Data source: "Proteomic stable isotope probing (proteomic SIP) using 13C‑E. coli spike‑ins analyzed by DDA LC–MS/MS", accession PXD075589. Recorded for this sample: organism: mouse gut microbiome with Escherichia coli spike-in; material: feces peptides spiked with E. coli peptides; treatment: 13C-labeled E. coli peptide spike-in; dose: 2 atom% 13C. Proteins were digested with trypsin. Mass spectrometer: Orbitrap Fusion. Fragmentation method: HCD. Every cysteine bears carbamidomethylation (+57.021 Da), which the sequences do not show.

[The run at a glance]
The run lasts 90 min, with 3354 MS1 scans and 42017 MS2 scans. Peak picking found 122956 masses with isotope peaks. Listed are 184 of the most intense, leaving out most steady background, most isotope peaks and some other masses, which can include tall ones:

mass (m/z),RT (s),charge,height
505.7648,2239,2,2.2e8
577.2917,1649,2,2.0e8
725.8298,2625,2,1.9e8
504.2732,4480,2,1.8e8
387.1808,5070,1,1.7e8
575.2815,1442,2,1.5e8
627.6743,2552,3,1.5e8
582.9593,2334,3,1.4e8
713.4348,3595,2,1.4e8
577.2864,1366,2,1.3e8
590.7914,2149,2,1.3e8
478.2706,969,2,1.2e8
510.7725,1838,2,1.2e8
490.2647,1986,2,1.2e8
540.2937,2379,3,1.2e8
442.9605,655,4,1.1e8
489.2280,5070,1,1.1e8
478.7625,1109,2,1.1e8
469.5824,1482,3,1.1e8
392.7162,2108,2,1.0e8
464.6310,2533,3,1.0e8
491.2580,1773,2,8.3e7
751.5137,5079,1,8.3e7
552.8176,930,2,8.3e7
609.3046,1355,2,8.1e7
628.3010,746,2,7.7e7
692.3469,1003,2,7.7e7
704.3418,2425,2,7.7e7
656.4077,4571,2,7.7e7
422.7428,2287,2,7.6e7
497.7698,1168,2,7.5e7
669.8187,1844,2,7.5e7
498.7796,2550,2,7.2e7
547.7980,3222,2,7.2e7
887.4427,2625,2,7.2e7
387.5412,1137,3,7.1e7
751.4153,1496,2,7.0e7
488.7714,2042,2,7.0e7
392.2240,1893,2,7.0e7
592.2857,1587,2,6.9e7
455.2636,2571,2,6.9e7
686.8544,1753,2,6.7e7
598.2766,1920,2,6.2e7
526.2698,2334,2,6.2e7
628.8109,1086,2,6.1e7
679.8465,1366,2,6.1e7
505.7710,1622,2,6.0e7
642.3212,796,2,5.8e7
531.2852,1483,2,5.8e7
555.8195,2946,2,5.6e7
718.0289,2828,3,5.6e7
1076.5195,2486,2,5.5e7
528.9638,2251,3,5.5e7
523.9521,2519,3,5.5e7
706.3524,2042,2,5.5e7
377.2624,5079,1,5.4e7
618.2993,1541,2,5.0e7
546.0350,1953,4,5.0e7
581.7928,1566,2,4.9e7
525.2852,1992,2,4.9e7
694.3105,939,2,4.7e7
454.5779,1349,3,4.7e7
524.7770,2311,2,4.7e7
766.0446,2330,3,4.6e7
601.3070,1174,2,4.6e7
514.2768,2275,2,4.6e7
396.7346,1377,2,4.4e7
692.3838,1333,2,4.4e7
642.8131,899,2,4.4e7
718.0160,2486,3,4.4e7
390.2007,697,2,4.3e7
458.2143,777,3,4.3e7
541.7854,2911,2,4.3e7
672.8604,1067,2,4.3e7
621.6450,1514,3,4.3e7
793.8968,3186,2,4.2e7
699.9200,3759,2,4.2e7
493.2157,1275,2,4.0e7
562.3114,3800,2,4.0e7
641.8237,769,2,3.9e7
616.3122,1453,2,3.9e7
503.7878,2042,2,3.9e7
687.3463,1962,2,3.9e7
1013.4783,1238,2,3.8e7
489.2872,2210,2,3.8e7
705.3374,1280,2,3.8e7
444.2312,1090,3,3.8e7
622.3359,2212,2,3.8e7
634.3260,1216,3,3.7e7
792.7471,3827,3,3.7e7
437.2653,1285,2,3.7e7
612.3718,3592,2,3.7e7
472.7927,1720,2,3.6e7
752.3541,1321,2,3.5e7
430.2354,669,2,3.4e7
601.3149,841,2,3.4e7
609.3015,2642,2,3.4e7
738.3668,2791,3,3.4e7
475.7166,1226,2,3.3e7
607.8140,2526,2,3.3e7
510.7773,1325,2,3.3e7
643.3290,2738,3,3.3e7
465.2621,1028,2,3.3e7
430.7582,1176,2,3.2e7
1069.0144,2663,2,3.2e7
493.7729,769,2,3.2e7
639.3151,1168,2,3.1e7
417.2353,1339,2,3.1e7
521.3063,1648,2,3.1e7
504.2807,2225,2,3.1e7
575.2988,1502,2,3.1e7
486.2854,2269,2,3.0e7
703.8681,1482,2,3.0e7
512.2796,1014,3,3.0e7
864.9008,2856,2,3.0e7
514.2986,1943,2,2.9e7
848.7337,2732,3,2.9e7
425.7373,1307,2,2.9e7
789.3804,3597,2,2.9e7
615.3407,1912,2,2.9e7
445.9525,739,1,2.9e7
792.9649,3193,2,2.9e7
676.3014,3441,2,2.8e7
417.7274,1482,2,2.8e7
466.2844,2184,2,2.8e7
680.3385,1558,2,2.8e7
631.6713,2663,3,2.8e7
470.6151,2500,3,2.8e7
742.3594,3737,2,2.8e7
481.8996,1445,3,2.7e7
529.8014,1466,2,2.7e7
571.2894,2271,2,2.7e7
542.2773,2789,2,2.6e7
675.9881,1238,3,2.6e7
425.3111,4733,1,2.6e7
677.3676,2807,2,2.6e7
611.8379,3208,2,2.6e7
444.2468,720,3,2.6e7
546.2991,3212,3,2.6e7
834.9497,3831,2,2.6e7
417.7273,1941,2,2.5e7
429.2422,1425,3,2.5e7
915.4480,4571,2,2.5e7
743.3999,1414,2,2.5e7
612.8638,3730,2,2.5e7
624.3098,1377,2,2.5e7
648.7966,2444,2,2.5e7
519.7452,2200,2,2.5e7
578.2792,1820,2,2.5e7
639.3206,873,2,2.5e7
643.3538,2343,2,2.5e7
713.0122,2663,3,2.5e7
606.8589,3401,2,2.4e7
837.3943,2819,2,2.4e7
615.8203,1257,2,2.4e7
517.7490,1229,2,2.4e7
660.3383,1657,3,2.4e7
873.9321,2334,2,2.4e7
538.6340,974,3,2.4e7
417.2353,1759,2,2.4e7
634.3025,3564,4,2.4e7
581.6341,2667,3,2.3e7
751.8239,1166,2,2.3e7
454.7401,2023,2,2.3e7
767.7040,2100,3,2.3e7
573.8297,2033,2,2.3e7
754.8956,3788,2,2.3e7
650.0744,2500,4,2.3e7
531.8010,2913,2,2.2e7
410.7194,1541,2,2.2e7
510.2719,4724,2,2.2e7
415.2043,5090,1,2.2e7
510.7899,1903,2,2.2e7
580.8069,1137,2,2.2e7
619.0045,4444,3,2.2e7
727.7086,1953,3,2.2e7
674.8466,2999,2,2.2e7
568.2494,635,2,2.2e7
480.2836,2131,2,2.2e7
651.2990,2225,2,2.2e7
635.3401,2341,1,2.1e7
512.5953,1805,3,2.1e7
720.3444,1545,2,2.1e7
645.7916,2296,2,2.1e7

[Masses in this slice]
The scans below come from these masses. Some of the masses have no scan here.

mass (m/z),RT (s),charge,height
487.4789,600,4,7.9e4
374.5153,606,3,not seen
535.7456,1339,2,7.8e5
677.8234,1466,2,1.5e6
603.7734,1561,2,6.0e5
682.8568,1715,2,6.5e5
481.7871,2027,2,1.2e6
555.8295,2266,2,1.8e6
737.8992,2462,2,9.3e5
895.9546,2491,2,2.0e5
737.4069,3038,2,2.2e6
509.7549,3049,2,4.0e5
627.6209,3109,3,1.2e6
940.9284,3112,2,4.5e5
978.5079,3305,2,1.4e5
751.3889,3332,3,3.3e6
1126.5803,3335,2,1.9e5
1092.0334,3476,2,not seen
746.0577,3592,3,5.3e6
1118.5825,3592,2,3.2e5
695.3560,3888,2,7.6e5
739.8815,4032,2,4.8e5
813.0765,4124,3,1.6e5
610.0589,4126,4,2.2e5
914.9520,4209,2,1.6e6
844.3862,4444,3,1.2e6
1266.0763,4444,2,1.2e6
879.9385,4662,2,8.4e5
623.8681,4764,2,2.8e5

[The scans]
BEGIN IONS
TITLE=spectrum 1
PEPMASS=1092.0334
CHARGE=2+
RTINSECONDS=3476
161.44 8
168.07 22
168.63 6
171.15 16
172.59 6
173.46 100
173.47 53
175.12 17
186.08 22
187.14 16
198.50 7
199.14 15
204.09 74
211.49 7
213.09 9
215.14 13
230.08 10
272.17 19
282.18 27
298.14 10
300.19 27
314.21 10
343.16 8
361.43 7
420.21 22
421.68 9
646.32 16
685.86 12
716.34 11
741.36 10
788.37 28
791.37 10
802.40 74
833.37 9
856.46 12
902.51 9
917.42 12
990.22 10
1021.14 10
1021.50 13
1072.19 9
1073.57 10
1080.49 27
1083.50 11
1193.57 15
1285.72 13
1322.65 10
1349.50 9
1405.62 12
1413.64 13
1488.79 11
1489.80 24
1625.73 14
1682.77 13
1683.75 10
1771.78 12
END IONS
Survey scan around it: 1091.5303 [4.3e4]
Marked peaks: 420.21 [y4], 802.40 [y8], 917.42 [y9], 1080.49 [y10], 1193.57 [y11], 1413.64 [y13], 1625.73 [y15], 1682.77 [y16], 199.14 [b2], 300.19 [b3], 833.37 [y16-NH3^2], 282.18 [b3-H2O], 171.15 [a2], 314.21 [int(VTI)]
Leading candidate: VVTISGPDGYIYDPDGISGEK with an M+1 precursor (99%)

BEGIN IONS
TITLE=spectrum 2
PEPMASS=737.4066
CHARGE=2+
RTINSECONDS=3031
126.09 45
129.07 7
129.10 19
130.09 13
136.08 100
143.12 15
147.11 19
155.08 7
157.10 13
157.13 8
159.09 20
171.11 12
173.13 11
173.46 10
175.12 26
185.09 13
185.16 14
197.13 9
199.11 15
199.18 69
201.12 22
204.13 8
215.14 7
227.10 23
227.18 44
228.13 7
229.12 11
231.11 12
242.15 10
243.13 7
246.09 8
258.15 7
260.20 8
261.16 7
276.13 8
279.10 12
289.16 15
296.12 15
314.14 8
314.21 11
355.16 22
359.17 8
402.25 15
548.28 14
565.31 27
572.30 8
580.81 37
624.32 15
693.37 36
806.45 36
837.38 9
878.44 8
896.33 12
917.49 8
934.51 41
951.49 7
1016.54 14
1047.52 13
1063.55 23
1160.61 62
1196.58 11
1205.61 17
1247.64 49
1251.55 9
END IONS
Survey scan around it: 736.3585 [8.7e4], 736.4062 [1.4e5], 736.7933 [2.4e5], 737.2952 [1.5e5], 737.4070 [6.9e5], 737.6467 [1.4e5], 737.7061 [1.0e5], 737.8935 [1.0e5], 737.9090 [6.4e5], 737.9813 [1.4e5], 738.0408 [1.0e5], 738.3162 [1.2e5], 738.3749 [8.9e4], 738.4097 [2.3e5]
Marked peaks: 175.12 [y1], 289.16 [y2], 402.25 [y3], 565.31 [y4], 693.37 [y5], 806.45 [y6], 934.51 [y7], 1063.55 [y8], 1160.61 [y9], 580.81 [y9^2], 1247.64 [y10], 624.32 [y10^2], 227.18 [b2], 314.21 [b3], 548.28 [y4-NH3], 917.49 [y7-NH3], 572.30 [y9-NH3^2], 199.18 [a2], 157.10 [int(SP-CO)], 173.13 [int(LS-CO)], 185.09 [int(SP)], 199.11 [int(PE-CO)], 201.12 [int(LS)], 227.10 [int(PE)], 228.13 [int(LN)], 242.15 [int(QL)], 296.12 [int(SPE-H2O)], 314.14 [int(SPE)], 355.16 [int(PEQ)], 136.08 [Imm-Y]
Leading candidate: LLSPEQLQYLNR (99%)

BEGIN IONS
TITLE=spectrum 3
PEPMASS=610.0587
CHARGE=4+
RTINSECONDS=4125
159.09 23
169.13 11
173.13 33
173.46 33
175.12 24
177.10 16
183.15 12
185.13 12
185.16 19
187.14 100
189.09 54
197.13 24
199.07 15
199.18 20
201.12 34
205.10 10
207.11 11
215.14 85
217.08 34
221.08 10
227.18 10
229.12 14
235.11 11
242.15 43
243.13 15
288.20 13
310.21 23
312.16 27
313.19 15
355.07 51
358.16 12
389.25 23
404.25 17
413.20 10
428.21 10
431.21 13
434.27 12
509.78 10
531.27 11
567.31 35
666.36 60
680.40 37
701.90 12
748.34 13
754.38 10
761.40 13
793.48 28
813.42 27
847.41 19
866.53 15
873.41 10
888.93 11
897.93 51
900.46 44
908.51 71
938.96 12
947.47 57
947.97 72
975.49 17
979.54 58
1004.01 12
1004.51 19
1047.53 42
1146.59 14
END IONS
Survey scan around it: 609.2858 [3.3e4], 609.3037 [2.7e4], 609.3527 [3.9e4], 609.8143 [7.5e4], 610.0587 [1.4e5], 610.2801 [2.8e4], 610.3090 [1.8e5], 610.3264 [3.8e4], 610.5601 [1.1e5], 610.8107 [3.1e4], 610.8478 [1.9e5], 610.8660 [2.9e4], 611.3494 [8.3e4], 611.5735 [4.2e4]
Marked peaks: 175.12 [y1], 288.20 [y2], 389.25 [y3], 666.36 [y6], 813.42 [y7], 900.46 [y8], 1047.53 [y9], 1146.59 [y10], 754.38 [y13^2], 847.41 [y15^2], 897.93 [y16^2], 947.47 [y17^2], 1004.01 [y18^2], 217.08 [b2], 431.21 [b4], 888.93 [y16-H2O^2], 199.07 [b2-H2O], 312.16 [b3-H2O], 413.20 [b4-H2O], 189.09 [a2], 947.97 [y17^2 M+1], 1004.51 [y18^2 M+1]
Leading candidate: DTLTIVTADHSHVFSFGGYTLR (99%)

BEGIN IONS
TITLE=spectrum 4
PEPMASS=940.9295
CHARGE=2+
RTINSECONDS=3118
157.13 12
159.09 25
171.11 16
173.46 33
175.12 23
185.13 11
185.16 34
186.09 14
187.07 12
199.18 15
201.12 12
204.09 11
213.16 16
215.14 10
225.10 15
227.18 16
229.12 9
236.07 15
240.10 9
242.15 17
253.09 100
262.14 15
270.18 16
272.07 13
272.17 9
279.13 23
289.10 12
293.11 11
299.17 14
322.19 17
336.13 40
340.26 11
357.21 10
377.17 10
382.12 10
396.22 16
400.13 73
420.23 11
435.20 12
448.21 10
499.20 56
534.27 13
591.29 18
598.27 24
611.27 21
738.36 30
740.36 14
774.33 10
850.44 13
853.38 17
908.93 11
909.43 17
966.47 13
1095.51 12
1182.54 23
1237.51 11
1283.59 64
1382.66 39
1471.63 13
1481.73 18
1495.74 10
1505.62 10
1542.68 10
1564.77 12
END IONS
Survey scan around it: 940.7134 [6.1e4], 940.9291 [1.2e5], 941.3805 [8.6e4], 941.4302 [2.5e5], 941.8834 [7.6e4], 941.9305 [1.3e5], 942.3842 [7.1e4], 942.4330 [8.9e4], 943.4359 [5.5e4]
Marked peaks: 420.23 [y3], 534.27 [y4], 591.29 [y5], 738.36 [y6], 853.38 [y7], 966.47 [y8], 1095.51 [y9], 1182.54 [y10], 1283.59 [y11], 1382.66 [y12], 1481.73 [y13], 253.09 [b2], 400.13 [b3], 499.20 [b4], 598.27 [b5], 1564.77 [y14-CH4SO], 336.13 [b3-CH4SO], 382.12 [b3-H2O], 435.20 [b4-CH4SO], 225.10 [a2], 908.93 [p-CH4SO^2], 201.12 [int(VT)], 229.12 [int(LD)], 159.09 [Imm-W], 909.43 [p-CH4SO^2 M+1]
Leading candidate: DHM(ox)VVTSELDFGNSWK (99%)

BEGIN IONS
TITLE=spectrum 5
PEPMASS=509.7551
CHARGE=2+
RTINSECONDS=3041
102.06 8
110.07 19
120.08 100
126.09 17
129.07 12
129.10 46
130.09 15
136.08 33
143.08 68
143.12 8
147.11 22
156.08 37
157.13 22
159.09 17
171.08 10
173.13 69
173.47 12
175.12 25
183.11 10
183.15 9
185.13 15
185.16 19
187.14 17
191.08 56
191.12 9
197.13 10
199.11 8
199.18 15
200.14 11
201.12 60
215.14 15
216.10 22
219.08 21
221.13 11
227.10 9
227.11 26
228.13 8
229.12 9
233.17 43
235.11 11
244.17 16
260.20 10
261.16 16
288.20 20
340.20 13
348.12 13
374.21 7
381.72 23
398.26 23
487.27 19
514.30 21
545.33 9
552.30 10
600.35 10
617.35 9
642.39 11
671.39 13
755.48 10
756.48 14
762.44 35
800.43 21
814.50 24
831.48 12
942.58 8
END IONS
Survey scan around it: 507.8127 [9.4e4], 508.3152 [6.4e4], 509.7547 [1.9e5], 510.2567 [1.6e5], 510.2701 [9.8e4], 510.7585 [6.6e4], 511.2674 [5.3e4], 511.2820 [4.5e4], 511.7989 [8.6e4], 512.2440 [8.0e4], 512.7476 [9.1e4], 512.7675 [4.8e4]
Marked peaks: 156.08 [y1], 227.11 [y2], 340.20 [y3], 487.27 [y4], 600.35 [y5], 671.39 [y6], 800.43 [y7], 219.08 [b2], 348.12 [b3], 191.08 [a2], 102.06 [Imm-E], 110.07 [Imm-H], 120.08 [Imm-F]
Leading candidate: SMEAIFLAH (99%)

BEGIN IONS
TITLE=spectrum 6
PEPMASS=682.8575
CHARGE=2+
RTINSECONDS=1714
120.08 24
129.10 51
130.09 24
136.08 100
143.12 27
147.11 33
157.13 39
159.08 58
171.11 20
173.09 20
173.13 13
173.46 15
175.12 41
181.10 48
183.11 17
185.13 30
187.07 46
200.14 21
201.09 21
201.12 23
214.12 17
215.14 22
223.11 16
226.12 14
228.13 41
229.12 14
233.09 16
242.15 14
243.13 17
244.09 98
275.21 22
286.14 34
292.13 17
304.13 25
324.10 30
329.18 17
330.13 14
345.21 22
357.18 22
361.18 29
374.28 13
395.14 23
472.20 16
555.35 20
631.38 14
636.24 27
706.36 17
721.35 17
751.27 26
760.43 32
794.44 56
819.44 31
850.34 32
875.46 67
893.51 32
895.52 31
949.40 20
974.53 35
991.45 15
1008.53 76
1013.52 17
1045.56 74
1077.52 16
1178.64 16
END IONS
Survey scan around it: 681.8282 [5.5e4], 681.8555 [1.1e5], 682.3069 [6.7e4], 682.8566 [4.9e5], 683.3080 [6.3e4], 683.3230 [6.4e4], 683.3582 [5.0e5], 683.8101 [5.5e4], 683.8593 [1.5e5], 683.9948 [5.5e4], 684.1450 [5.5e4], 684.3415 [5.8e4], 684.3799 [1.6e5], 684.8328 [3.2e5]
Marked peaks: no assignments
Leading candidate: no peptide assigned

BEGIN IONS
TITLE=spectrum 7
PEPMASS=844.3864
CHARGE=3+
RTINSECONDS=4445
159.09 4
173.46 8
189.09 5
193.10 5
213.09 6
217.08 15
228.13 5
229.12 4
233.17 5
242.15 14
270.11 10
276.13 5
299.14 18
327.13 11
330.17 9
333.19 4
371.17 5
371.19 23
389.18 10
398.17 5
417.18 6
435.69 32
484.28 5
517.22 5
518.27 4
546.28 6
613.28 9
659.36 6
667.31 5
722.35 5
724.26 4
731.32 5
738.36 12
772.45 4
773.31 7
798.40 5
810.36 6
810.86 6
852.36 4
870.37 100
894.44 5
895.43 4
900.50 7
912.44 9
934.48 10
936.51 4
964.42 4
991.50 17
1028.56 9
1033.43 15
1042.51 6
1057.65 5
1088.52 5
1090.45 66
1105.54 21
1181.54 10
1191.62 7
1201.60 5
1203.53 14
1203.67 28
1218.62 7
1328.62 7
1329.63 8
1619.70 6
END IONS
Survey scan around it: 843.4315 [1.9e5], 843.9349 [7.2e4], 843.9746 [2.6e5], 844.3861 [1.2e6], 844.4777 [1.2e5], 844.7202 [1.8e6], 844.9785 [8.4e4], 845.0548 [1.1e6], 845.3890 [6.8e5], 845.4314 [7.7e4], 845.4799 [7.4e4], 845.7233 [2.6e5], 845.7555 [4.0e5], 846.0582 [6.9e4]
Marked peaks: 613.28 [y5], 773.31 [y6], 870.37 [y7], 435.69 [y7^2], 1033.43 [y8], 517.22 [y8^2], 1090.45 [y9], 1203.53 [y10], 1619.70 [y14], 810.36 [y14^2], 327.13 [b2], 398.17 [b3], 798.40 [b7], 912.44 [b8], 1181.54 [b11], 1328.62 [b12], 852.36 [y7-H2O], 667.31 [b6-H2O], 894.44 [b8-H2O], 895.43 [b8-NH3], 299.14 [a2], 213.09 [int(PD)], 228.13 [int(LN)], 270.11 [int(PDG)], 417.18 [int(PDGF)], 724.26 [int(PCSSYE)], 810.86 [y14^2 M+1], 1329.63 [b12 M+1]
Leading candidate: YYASSILNPDGFLGYPCSSYEK (99%)

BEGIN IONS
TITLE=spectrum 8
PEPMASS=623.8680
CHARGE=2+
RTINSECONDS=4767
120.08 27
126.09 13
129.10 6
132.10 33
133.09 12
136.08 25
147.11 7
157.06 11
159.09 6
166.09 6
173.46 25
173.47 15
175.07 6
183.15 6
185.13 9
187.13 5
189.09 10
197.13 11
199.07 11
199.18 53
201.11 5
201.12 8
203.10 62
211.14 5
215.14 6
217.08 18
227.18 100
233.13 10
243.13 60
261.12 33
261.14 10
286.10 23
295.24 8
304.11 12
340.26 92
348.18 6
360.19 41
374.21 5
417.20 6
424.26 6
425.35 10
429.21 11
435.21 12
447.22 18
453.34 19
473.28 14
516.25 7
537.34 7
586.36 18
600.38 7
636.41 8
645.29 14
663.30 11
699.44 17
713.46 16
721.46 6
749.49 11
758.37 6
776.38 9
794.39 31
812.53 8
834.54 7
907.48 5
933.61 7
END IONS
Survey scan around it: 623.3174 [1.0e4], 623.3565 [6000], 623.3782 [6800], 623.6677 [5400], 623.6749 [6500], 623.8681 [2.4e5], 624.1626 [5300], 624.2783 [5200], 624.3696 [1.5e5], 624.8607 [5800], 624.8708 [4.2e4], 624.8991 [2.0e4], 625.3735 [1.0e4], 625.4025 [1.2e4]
Marked peaks: 132.10 [y1], 261.14 [y2], 348.18 [y3], 435.21 [y4], 794.39 [y7], 907.48 [y8], 227.18 [b2], 340.26 [b3], 453.34 [b4], 713.46 [b6], 812.53 [b7], 243.13 [y2-H2O], 417.20 [y4-H2O], 776.38 [y7-H2O], 199.18 [a2], 425.35 [a4], 157.06 [int(SS-H2O)], 175.07 [int(SS)], 183.15 [int(LP-CO)], 189.09 [int(SE-CO)], 199.07 [int(SE-H2O)], 211.14 [int(LP)], 217.08 [int(SE)], 233.13 [int(PY-CO)], 261.12 [int(PY)], 286.10 [int(SSE-H2O)], 304.11 [int(SSE)], 360.19 [int(PYV)], 374.21 [int(LPY)], 447.22 [int(PYVS)], 473.28 [int(LPYV)], 663.30 [int(PYVSSE)], 136.08 [Imm-Y]
Leading candidate: ILLLPYVSSEL (99%)

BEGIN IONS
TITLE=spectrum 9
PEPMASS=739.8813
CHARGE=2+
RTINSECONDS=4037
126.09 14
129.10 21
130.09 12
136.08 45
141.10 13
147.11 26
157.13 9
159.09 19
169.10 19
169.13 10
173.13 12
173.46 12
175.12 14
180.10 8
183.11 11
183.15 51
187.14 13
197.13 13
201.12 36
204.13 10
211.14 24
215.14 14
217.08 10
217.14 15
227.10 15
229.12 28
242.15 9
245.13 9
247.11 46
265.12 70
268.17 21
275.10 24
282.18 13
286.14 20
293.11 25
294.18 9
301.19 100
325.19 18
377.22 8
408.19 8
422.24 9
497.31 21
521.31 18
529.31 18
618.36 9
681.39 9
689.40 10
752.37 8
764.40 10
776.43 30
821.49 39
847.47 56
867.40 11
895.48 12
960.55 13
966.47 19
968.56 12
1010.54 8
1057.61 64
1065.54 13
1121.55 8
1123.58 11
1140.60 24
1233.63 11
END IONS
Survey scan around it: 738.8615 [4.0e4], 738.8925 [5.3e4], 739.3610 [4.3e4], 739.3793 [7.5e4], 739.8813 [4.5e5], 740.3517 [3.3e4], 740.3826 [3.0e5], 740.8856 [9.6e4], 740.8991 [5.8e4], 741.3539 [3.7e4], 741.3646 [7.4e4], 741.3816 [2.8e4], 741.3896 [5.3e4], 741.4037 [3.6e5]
Marked peaks: 147.11 [y1], 377.22 [y3], 618.36 [y5], 689.40 [y6], 776.43 [y7], 847.47 [y8], 960.55 [y9], 1057.61 [y10], 529.31 [y10^2], 293.11 [b2], 129.10 [y1-H2O], 130.09 [y1-NH3], 275.10 [b2-H2O], 265.12 [a2], 282.18 [int(PIA)], 136.08 [Imm-Y]
Leading candidate: EYEPIASALQMVK (99%)

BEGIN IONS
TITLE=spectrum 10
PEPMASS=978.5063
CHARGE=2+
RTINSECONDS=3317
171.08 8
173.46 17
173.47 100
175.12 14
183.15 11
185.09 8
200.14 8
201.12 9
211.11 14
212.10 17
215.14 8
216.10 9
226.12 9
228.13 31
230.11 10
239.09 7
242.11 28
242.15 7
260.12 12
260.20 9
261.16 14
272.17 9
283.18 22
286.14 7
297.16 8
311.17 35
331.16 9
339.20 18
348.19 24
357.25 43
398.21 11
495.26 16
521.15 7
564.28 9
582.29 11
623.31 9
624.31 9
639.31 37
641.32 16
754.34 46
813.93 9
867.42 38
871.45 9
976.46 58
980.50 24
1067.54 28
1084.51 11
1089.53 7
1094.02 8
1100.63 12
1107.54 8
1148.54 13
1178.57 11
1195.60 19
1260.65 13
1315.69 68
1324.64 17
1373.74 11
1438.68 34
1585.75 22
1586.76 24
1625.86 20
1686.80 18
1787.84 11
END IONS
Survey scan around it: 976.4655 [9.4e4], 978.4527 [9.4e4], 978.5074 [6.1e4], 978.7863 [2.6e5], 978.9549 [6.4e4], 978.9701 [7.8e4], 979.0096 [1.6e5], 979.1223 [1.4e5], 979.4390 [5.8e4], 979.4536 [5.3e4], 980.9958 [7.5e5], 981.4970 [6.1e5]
Marked peaks: no assignments
Leading candidate: unknown

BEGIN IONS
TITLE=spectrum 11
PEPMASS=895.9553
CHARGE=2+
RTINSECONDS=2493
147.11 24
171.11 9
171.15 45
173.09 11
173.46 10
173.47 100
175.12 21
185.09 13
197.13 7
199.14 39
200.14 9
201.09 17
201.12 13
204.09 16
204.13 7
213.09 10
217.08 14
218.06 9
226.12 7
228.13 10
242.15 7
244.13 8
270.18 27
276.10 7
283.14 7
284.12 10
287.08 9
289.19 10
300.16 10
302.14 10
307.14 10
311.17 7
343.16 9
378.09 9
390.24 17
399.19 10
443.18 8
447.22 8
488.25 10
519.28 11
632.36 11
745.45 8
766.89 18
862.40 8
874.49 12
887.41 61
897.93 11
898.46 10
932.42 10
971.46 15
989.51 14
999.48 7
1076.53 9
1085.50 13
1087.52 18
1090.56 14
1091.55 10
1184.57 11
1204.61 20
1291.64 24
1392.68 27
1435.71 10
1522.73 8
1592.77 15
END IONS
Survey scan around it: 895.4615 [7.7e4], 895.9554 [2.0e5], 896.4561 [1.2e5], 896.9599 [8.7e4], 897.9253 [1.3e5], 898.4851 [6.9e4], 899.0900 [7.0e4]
Marked peaks: 147.11 [y1], 289.19 [y3], 390.24 [y4], 519.28 [y5], 632.36 [y6], 745.45 [y7], 874.49 [y8], 989.51 [y9], 1090.56 [y10], 1204.61 [y11], 1291.64 [y12], 1392.68 [y13], 1592.77 [y15], 199.14 [b2], 270.18 [b3], 200.14 [y2-H2O], 201.12 [y2-NH3], 171.15 [a2], 226.12 [int(TAA-H2O)], 244.13 [int(TAA)], 284.12 [int(AET-H2O)], 300.16 [int(VAE)], 302.14 [int(AET)]
Leading candidate: VVAETSNTDELLETAAK (99%)

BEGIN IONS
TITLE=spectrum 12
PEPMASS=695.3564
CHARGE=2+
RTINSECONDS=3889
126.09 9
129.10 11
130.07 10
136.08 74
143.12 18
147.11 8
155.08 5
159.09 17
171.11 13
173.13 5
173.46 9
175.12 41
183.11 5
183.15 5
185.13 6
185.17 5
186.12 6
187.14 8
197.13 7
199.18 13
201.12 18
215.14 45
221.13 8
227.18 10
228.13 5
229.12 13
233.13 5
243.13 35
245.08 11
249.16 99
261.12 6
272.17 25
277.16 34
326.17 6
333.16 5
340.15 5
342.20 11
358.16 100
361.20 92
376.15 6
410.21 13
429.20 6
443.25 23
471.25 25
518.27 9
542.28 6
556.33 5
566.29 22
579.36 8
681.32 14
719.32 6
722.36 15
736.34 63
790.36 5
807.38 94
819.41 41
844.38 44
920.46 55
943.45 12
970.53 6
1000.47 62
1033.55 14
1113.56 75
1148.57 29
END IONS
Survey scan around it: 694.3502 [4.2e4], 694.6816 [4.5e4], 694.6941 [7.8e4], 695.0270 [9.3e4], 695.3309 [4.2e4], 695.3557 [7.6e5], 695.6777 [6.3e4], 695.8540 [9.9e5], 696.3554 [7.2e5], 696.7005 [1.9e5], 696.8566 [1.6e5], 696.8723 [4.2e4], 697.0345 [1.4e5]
Marked peaks: 175.12 [y1], 566.29 [y4], 681.32 [y5], 844.38 [y6], 943.45 [y7], 1000.47 [y8], 1113.56 [y9], 277.16 [b2], 249.16 [a2], 136.08 [Imm-Y]
Leading candidate: YILGVYDLYDR (99%)

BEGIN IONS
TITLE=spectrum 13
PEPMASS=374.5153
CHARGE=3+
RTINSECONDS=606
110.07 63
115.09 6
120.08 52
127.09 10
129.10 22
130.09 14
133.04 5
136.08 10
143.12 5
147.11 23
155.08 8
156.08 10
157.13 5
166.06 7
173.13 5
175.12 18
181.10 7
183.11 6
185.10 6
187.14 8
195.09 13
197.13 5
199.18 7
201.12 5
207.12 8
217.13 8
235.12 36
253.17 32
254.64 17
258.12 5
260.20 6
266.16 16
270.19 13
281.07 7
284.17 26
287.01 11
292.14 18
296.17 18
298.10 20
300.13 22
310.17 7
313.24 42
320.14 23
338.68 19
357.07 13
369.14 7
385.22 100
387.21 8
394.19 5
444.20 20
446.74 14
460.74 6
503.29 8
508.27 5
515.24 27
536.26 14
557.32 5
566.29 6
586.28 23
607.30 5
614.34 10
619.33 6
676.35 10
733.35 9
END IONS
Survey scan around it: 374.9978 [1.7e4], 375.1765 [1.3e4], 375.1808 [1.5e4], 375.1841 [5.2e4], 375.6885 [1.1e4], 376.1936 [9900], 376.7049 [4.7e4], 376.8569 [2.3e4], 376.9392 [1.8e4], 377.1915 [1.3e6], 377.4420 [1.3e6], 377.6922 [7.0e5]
Marked peaks: 147.11 [y1], 284.17 [y2], 444.20 [y3], 515.24 [y4], 258.12 [y4^2], 586.28 [y5], 733.35 [y6], 235.12 [b2], 292.14 [b3], 536.26 [b5], 607.30 [b6], 129.10 [y1-H2O], 130.09 [y1-NH3], 266.16 [y2-H2O], 207.12 [a2], 508.27 [a5], 369.14 [int(ACH)], 387.21 [int(PFAA)], 110.07 [Imm-H], 120.08 [Imm-F], 133.04 [Imm-C(cam)]
Leading candidate: PHGPFAACHK (99%)

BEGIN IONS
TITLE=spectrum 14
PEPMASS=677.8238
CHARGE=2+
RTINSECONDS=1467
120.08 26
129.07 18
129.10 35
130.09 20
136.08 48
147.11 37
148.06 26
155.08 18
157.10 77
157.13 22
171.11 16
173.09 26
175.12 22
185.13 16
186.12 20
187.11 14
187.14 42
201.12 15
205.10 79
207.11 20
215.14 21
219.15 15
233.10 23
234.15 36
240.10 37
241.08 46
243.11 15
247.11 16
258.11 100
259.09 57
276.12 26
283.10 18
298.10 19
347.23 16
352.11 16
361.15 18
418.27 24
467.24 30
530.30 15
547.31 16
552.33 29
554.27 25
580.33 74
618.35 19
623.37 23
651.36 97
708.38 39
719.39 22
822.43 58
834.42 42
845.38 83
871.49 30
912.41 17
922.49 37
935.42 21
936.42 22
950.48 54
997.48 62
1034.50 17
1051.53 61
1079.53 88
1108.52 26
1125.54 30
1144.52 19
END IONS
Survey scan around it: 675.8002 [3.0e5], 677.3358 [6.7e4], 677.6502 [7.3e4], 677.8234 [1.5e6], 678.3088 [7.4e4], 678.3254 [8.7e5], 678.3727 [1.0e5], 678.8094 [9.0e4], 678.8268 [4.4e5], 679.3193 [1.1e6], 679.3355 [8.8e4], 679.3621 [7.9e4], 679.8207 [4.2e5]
Marked peaks: 148.06 [y1], 276.12 [y2], 467.24 [b3], 580.33 [b4], 651.36 [b5], 708.38 [b6], 822.43 [b7], 950.48 [b8], 1079.53 [b9], 258.11 [y2-H2O], 259.09 [y2-NH3], 552.33 [a4], 623.37 [a5], 922.49 [a8], 1051.53 [a9], 243.11 [int(AGN)], 120.08 [Imm-F], 136.08 [Imm-Y]
Leading candidate: RFYLAGNQEQE (99%)

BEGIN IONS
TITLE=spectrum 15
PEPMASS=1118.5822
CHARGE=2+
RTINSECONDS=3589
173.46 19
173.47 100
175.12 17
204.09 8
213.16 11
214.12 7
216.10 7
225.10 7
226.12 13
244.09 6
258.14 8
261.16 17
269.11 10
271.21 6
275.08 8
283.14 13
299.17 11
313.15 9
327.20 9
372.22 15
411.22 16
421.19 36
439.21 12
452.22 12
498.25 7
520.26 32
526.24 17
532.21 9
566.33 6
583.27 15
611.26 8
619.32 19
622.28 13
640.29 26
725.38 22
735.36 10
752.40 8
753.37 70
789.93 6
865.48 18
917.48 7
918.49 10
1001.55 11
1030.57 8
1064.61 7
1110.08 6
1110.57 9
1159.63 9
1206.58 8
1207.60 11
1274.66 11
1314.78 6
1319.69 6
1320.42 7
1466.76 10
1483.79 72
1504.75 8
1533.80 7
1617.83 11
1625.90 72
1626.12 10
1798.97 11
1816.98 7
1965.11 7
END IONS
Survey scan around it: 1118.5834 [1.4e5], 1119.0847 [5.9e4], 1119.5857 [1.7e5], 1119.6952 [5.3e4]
Marked peaks: 261.16 [y2], 421.19 [y3], 520.26 [y4], 619.32 [y5], 917.48 [y8], 1030.57 [y9], 1483.79 [y13], 439.21 [b4], 526.24 [b5], 640.29 [b6], 753.37 [b7], 1206.58 [b11], 1319.69 [b12], 1504.75 [b14], 1617.83 [b15], 1466.76 [y13-NH3], 789.93 [y14-H2O^2], 622.28 [b6-H2O], 735.36 [b7-H2O], 411.22 [a4], 498.25 [a5], 725.38 [a7], 1110.08 [p-NH3^2], 213.16 [int(IV)], 216.10 [int(DQ-CO)], 225.10 [int(HS)], 244.09 [int(DQ)], 269.11 [int(MH)], 275.08 [int(CN)], 299.17 [int(QLG)], 452.22 [int(HSNI)]
Leading candidate: AVMHSNIPLDQLGQIVVCNK (99%)

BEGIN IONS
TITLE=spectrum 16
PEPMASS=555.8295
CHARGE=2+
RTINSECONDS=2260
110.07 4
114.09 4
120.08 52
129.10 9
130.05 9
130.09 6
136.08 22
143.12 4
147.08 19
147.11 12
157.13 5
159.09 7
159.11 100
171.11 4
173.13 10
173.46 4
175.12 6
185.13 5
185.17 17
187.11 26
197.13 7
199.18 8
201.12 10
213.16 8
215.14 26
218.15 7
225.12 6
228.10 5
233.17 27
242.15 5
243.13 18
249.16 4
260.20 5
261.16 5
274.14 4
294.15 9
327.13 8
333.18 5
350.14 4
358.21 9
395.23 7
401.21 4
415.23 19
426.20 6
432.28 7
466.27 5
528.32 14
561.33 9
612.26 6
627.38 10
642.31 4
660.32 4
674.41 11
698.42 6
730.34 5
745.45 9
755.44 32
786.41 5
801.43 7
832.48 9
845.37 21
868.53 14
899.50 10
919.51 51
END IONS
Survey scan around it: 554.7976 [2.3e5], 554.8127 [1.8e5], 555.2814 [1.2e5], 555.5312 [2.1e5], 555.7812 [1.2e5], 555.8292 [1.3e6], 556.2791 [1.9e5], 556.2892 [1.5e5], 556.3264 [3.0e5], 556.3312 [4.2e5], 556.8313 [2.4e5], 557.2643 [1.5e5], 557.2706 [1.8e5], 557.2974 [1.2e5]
Marked peaks: 147.11 [y1], 358.21 [y4], 415.23 [y5], 528.32 [y6], 627.38 [y7], 698.42 [y8], 755.44 [y9], 868.53 [y10], 243.13 [b2], 129.10 [y1-H2O], 130.09 [y1-NH3], 187.11 [y2-NH3], 225.12 [b2-H2O], 395.23 [b4-H2O], 466.27 [b5-H2O], 215.14 [a2], 242.15 [int(IGA)]
Leading candidate: ELIGAVIGPGGK (99%)

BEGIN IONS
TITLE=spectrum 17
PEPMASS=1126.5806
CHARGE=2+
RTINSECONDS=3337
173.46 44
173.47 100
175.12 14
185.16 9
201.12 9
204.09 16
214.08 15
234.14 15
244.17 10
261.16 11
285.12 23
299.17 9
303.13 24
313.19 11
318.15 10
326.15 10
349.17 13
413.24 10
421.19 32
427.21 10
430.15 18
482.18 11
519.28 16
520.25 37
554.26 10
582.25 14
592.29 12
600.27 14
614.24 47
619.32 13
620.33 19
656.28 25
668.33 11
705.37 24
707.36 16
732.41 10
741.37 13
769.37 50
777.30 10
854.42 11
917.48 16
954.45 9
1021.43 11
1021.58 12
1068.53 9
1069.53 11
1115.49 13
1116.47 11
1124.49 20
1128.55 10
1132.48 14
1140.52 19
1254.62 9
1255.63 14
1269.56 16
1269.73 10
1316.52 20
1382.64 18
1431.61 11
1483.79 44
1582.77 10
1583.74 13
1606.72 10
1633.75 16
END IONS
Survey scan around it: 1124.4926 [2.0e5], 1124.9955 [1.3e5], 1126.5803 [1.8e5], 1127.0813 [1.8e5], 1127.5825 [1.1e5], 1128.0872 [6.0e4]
Relative to scan 15, this peptide measures about 16.00 Da heavier. Recurring here: scan 15's y2, y3, y4, y5, y8 and y13. Shifted by that mass: that scan's b6 to 656.28, b7 to 769.37.
Marked peaks: 261.16 [y2], 421.19 [y3], 520.25 [y4], 619.32 [y5], 732.41 [y6], 917.48 [y8], 1483.79 [y13], 318.15 [b3], 656.28 [b6], 769.37 [b7], 668.33 [b12^2], 1255.63 [y11-H2O], 592.29 [b6-CH4SO], 705.37 [b7-CH4SO], 741.37 [a7], 299.17 [int(QLG)]
Leading candidate: AVM(ox)HSNIPLDQLGQIVVCNK (90%)

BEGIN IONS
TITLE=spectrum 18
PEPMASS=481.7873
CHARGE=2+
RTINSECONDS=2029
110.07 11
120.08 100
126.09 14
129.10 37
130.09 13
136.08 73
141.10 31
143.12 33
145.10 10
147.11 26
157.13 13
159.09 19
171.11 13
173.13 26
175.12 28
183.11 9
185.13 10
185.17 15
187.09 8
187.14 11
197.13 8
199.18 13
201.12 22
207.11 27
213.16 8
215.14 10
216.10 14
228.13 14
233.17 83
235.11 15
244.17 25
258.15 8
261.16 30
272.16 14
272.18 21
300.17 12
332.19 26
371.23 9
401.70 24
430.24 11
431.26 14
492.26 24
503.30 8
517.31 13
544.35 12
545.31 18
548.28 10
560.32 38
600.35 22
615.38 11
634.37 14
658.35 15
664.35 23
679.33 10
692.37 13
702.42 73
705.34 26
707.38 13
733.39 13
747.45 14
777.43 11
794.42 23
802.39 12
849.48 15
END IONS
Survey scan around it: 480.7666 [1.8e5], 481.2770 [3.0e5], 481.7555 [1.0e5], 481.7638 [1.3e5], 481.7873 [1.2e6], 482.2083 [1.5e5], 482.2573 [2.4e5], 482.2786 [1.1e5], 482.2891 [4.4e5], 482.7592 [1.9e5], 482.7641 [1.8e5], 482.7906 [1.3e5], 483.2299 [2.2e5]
Marked peaks: 147.11 [y1], 332.19 [y3], 431.26 [y4], 544.35 [y5], 615.38 [y6], 849.48 [y8], 261.16 [b2], 702.42 [b7], 129.10 [y1-H2O], 130.09 [y1-NH3], 233.17 [a2], 272.16 [int(SAL)], 371.23 [int(SALV)], 120.08 [Imm-F]
Leading candidate: LFSALVANK (99%)

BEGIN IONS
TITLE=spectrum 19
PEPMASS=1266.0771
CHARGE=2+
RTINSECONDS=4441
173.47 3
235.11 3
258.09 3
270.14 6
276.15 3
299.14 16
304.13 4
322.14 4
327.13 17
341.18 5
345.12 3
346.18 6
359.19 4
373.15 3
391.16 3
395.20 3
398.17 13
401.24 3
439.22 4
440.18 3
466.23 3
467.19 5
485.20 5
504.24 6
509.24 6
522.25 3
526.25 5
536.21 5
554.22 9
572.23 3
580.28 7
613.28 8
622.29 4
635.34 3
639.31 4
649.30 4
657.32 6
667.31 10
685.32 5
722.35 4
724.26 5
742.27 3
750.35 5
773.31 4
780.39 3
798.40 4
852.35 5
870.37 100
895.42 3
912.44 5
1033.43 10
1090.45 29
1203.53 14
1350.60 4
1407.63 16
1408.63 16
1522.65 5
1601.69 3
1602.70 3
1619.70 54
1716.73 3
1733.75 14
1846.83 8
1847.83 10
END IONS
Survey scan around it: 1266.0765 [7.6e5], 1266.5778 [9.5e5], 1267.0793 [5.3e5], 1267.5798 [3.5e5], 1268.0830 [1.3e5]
The same neutral mass as scan 7, in a different charge state and at about the same time. The peaks in common include scan 7's b8, y5, y6, y7, y8, y9, y10 and y14.
Marked peaks: 276.15 [y2], 439.22 [y3], 526.25 [y4], 613.28 [y5], 773.31 [y6], 870.37 [y7], 1033.43 [y8], 1090.45 [y9], 1203.53 [y10], 1350.60 [y11], 1407.63 [y12], 1522.65 [y13], 1619.70 [y14], 1733.75 [y15], 1846.83 [y16], 327.13 [b2], 398.17 [b3], 485.20 [b4], 572.23 [b5], 685.32 [b6], 798.40 [b7], 912.44 [b8], 852.35 [y7-H2O], 1601.69 [y14-H2O], 467.19 [b4-H2O], 554.22 [b5-H2O], 667.31 [b6-H2O], 780.39 [b7-H2O], 895.42 [b8-NH3], 299.14 [a2], 657.32 [a6], 235.11 [int(YA)], 258.09 [int(PC)], 304.13 [int(YAS-H2O)], 322.14 [int(YAS)], 345.12 [int(PCS)], 359.19 [int(ASSI)], 401.24 [int(SSIL)], 724.26 [int(PCSSYE)], 1408.63 [y12 M+1], 1602.70 [y14-H2O M+1], 1847.83 [y16 M+1]
Leading candidate: YYASSILNPDGFLGYPCSSYEK (99%)

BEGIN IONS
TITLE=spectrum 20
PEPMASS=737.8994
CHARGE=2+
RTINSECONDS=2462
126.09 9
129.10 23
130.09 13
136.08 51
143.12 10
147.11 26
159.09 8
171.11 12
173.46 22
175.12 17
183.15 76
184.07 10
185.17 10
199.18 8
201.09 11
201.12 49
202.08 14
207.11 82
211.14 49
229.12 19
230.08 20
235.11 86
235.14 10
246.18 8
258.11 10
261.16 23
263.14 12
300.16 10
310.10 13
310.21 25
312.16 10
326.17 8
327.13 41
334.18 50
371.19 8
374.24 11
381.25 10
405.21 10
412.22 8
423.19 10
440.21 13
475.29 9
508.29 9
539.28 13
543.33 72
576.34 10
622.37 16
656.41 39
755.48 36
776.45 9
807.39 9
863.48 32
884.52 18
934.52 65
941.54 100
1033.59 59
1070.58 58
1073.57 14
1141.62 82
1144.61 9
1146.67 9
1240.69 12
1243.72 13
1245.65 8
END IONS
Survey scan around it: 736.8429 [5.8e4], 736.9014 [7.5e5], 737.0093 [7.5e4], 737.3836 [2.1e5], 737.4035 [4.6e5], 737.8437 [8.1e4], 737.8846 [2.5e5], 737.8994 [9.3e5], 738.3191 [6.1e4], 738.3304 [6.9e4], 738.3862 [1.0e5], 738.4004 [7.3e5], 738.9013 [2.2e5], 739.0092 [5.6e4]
Marked peaks: 175.12 [y1], 543.33 [y5], 656.41 [y6], 755.48 [y7], 884.52 [y8], 941.54 [y9], 1070.58 [y10], 1141.62 [y11], 1240.69 [y12], 235.11 [b2], 334.18 [b3], 405.21 [b4], 207.11 [a2], 143.12 [int(VA-CO)], 171.11 [int(VA)], 183.15 [int(LP-CO)], 201.09 [int(AQ(deam))], 201.12 [int(EV-CO)], 211.14 [int(LP)], 229.12 [int(EV)], 235.14 [int(YV-CO)], 258.11 [int(AQ(deam)G)], 263.14 [int(YV)], 300.16 [int(VAQ(deam))], 310.21 [int(VLP)], 381.25 [int(LPVA)], 136.08 [Imm-Y]
Leading candidate: AYVAQ(deam)GEVLPVATR (99%)

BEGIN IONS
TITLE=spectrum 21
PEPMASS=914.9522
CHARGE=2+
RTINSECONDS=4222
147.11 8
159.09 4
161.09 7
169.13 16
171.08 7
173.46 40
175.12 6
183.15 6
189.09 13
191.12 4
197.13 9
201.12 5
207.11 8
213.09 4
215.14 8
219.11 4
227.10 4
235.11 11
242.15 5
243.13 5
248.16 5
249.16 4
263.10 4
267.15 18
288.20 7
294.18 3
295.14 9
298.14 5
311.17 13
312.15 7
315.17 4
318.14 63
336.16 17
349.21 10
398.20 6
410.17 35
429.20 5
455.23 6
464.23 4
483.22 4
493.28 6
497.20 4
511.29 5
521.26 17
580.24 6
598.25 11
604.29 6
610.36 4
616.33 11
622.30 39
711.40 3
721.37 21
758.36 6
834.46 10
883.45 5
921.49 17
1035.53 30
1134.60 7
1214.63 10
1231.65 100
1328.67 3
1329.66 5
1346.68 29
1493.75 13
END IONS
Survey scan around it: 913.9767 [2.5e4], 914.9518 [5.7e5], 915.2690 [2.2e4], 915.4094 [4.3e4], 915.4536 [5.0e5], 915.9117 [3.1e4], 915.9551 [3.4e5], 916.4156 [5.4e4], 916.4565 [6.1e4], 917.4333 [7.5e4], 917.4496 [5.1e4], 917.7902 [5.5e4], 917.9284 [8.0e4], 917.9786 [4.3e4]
Marked peaks: no assignments
Leading candidate: no confident match

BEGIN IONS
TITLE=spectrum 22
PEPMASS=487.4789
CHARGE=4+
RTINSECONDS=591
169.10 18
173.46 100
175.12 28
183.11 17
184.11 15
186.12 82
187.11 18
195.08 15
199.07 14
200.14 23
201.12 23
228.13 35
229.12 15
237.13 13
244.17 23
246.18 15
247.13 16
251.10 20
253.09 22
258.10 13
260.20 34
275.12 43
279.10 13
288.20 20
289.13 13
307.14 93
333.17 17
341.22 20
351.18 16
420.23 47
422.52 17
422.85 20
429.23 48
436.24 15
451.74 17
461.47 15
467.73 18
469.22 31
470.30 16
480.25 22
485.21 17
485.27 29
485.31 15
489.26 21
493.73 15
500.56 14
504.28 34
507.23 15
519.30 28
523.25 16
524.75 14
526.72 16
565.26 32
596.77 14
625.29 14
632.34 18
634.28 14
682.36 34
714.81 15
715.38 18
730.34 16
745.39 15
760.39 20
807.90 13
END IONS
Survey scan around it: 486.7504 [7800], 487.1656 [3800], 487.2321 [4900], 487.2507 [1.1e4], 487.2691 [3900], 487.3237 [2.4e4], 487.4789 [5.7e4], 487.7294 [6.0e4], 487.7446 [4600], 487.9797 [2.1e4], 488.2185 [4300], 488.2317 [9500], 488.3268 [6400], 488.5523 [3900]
Marked peaks: 307.14 [y2], 420.23 [y3], 519.30 [y4], 682.36 [y5], 467.73 [y7^2], 730.34 [y11^2], 351.18 [b3], 625.29 [b5], 507.23 [b8^2], 422.52 [b10^3], 714.81 [b11^2], 289.13 [y2-H2O], 333.17 [b3-H2O], 186.12 [a2], 422.85 [b10^3 M+1]
Leading candidate: NVHHHHNHHDYVICK (98%)

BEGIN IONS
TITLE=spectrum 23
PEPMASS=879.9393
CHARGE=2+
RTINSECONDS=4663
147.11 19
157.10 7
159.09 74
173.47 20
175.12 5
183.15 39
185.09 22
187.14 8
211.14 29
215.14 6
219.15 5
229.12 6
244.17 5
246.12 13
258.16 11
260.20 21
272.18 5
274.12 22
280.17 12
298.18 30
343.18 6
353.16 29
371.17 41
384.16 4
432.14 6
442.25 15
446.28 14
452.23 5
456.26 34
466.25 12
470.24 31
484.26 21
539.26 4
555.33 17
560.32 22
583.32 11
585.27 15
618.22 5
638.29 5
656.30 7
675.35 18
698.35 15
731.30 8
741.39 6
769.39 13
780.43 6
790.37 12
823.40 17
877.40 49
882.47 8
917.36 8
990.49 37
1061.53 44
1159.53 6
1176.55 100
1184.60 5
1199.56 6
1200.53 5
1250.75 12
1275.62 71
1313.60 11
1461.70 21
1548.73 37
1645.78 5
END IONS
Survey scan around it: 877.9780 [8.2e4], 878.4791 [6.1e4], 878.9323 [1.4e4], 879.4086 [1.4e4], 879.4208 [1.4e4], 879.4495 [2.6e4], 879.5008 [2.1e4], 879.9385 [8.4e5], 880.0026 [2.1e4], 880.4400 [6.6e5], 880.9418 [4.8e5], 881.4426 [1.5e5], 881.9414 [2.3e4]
Marked peaks: 147.11 [y1], 260.20 [y2], 446.28 [y3], 560.32 [y4], 675.35 [y5], 790.37 [y6], 877.40 [y7], 990.49 [y8], 1061.53 [y9], 1176.55 [y10], 1275.62 [y11], 1461.70 [y12], 1548.73 [y13], 1645.78 [y14], 823.40 [y14^2], 211.14 [b2], 298.18 [b3], 484.26 [b4], 583.32 [b5], 698.35 [b6], 769.39 [b7], 882.47 [b8], 1199.56 [b11], 1313.60 [b12], 1159.53 [y10-NH3], 280.17 [b3-H2O], 466.25 [b4-H2O], 183.15 [a2], 456.26 [a4], 555.33 [a5], 741.39 [a7], 157.10 [int(PS-CO)], 185.09 [int(PS)], 246.12 [int(SW-CO)], 274.12 [int(SW)], 353.16 [int(PSW-H2O)], 371.17 [int(PSW)], 432.14 [int(SDDN)], 470.24 [int(PSWV)], 585.27 [int(PSWVD)], 656.30 [int(PSWVDA)], 159.09 [Imm-W]
Leading candidate: LPSWVDALSDDNWLK (99%)

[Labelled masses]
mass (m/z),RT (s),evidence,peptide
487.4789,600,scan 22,NVHHHHNHHDYVICK
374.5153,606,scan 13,PHGPFAACHK
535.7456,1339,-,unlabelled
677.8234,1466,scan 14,RFYLAGNQEQE
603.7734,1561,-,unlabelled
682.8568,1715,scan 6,unlabelled
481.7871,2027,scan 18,LFSALVANK
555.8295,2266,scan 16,ELIGAVIGPGGK
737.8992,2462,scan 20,AYVAQ(deam)GEVLPVATR
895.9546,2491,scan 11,VVAETSNTDELLETAAK
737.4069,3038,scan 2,LLSPEQLQYLNR
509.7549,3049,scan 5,SMEAIFLAH
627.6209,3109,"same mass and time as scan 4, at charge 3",DHM(ox)VVTSELDFGNSWK
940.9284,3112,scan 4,DHM(ox)VVTSELDFGNSWK
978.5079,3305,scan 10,unlabelled
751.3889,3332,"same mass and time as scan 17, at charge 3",AVM(ox)HSNIPLDQLGQIVVCNK
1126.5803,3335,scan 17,AVM(ox)HSNIPLDQLGQIVVCNK
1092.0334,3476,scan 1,VVTISGPDGYIYDPDGISGEK with an M+1 precursor
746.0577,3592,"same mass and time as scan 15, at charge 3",AVMHSNIPLDQLGQIVVCNK
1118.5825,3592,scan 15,AVMHSNIPLDQLGQIVVCNK
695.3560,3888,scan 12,YILGVYDLYDR
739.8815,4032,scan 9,EYEPIASALQMVK
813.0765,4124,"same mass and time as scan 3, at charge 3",DTLTIVTADHSHVFSFGGYTLR
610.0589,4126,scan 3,DTLTIVTADHSHVFSFGGYTLR
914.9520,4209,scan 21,unlabelled
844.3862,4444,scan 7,YYASSILNPDGFLGYPCSSYEK
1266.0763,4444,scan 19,YYASSILNPDGFLGYPCSSYEK
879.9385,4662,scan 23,LPSWVDALSDDNWLK
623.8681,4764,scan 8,ILLLPYVSSEL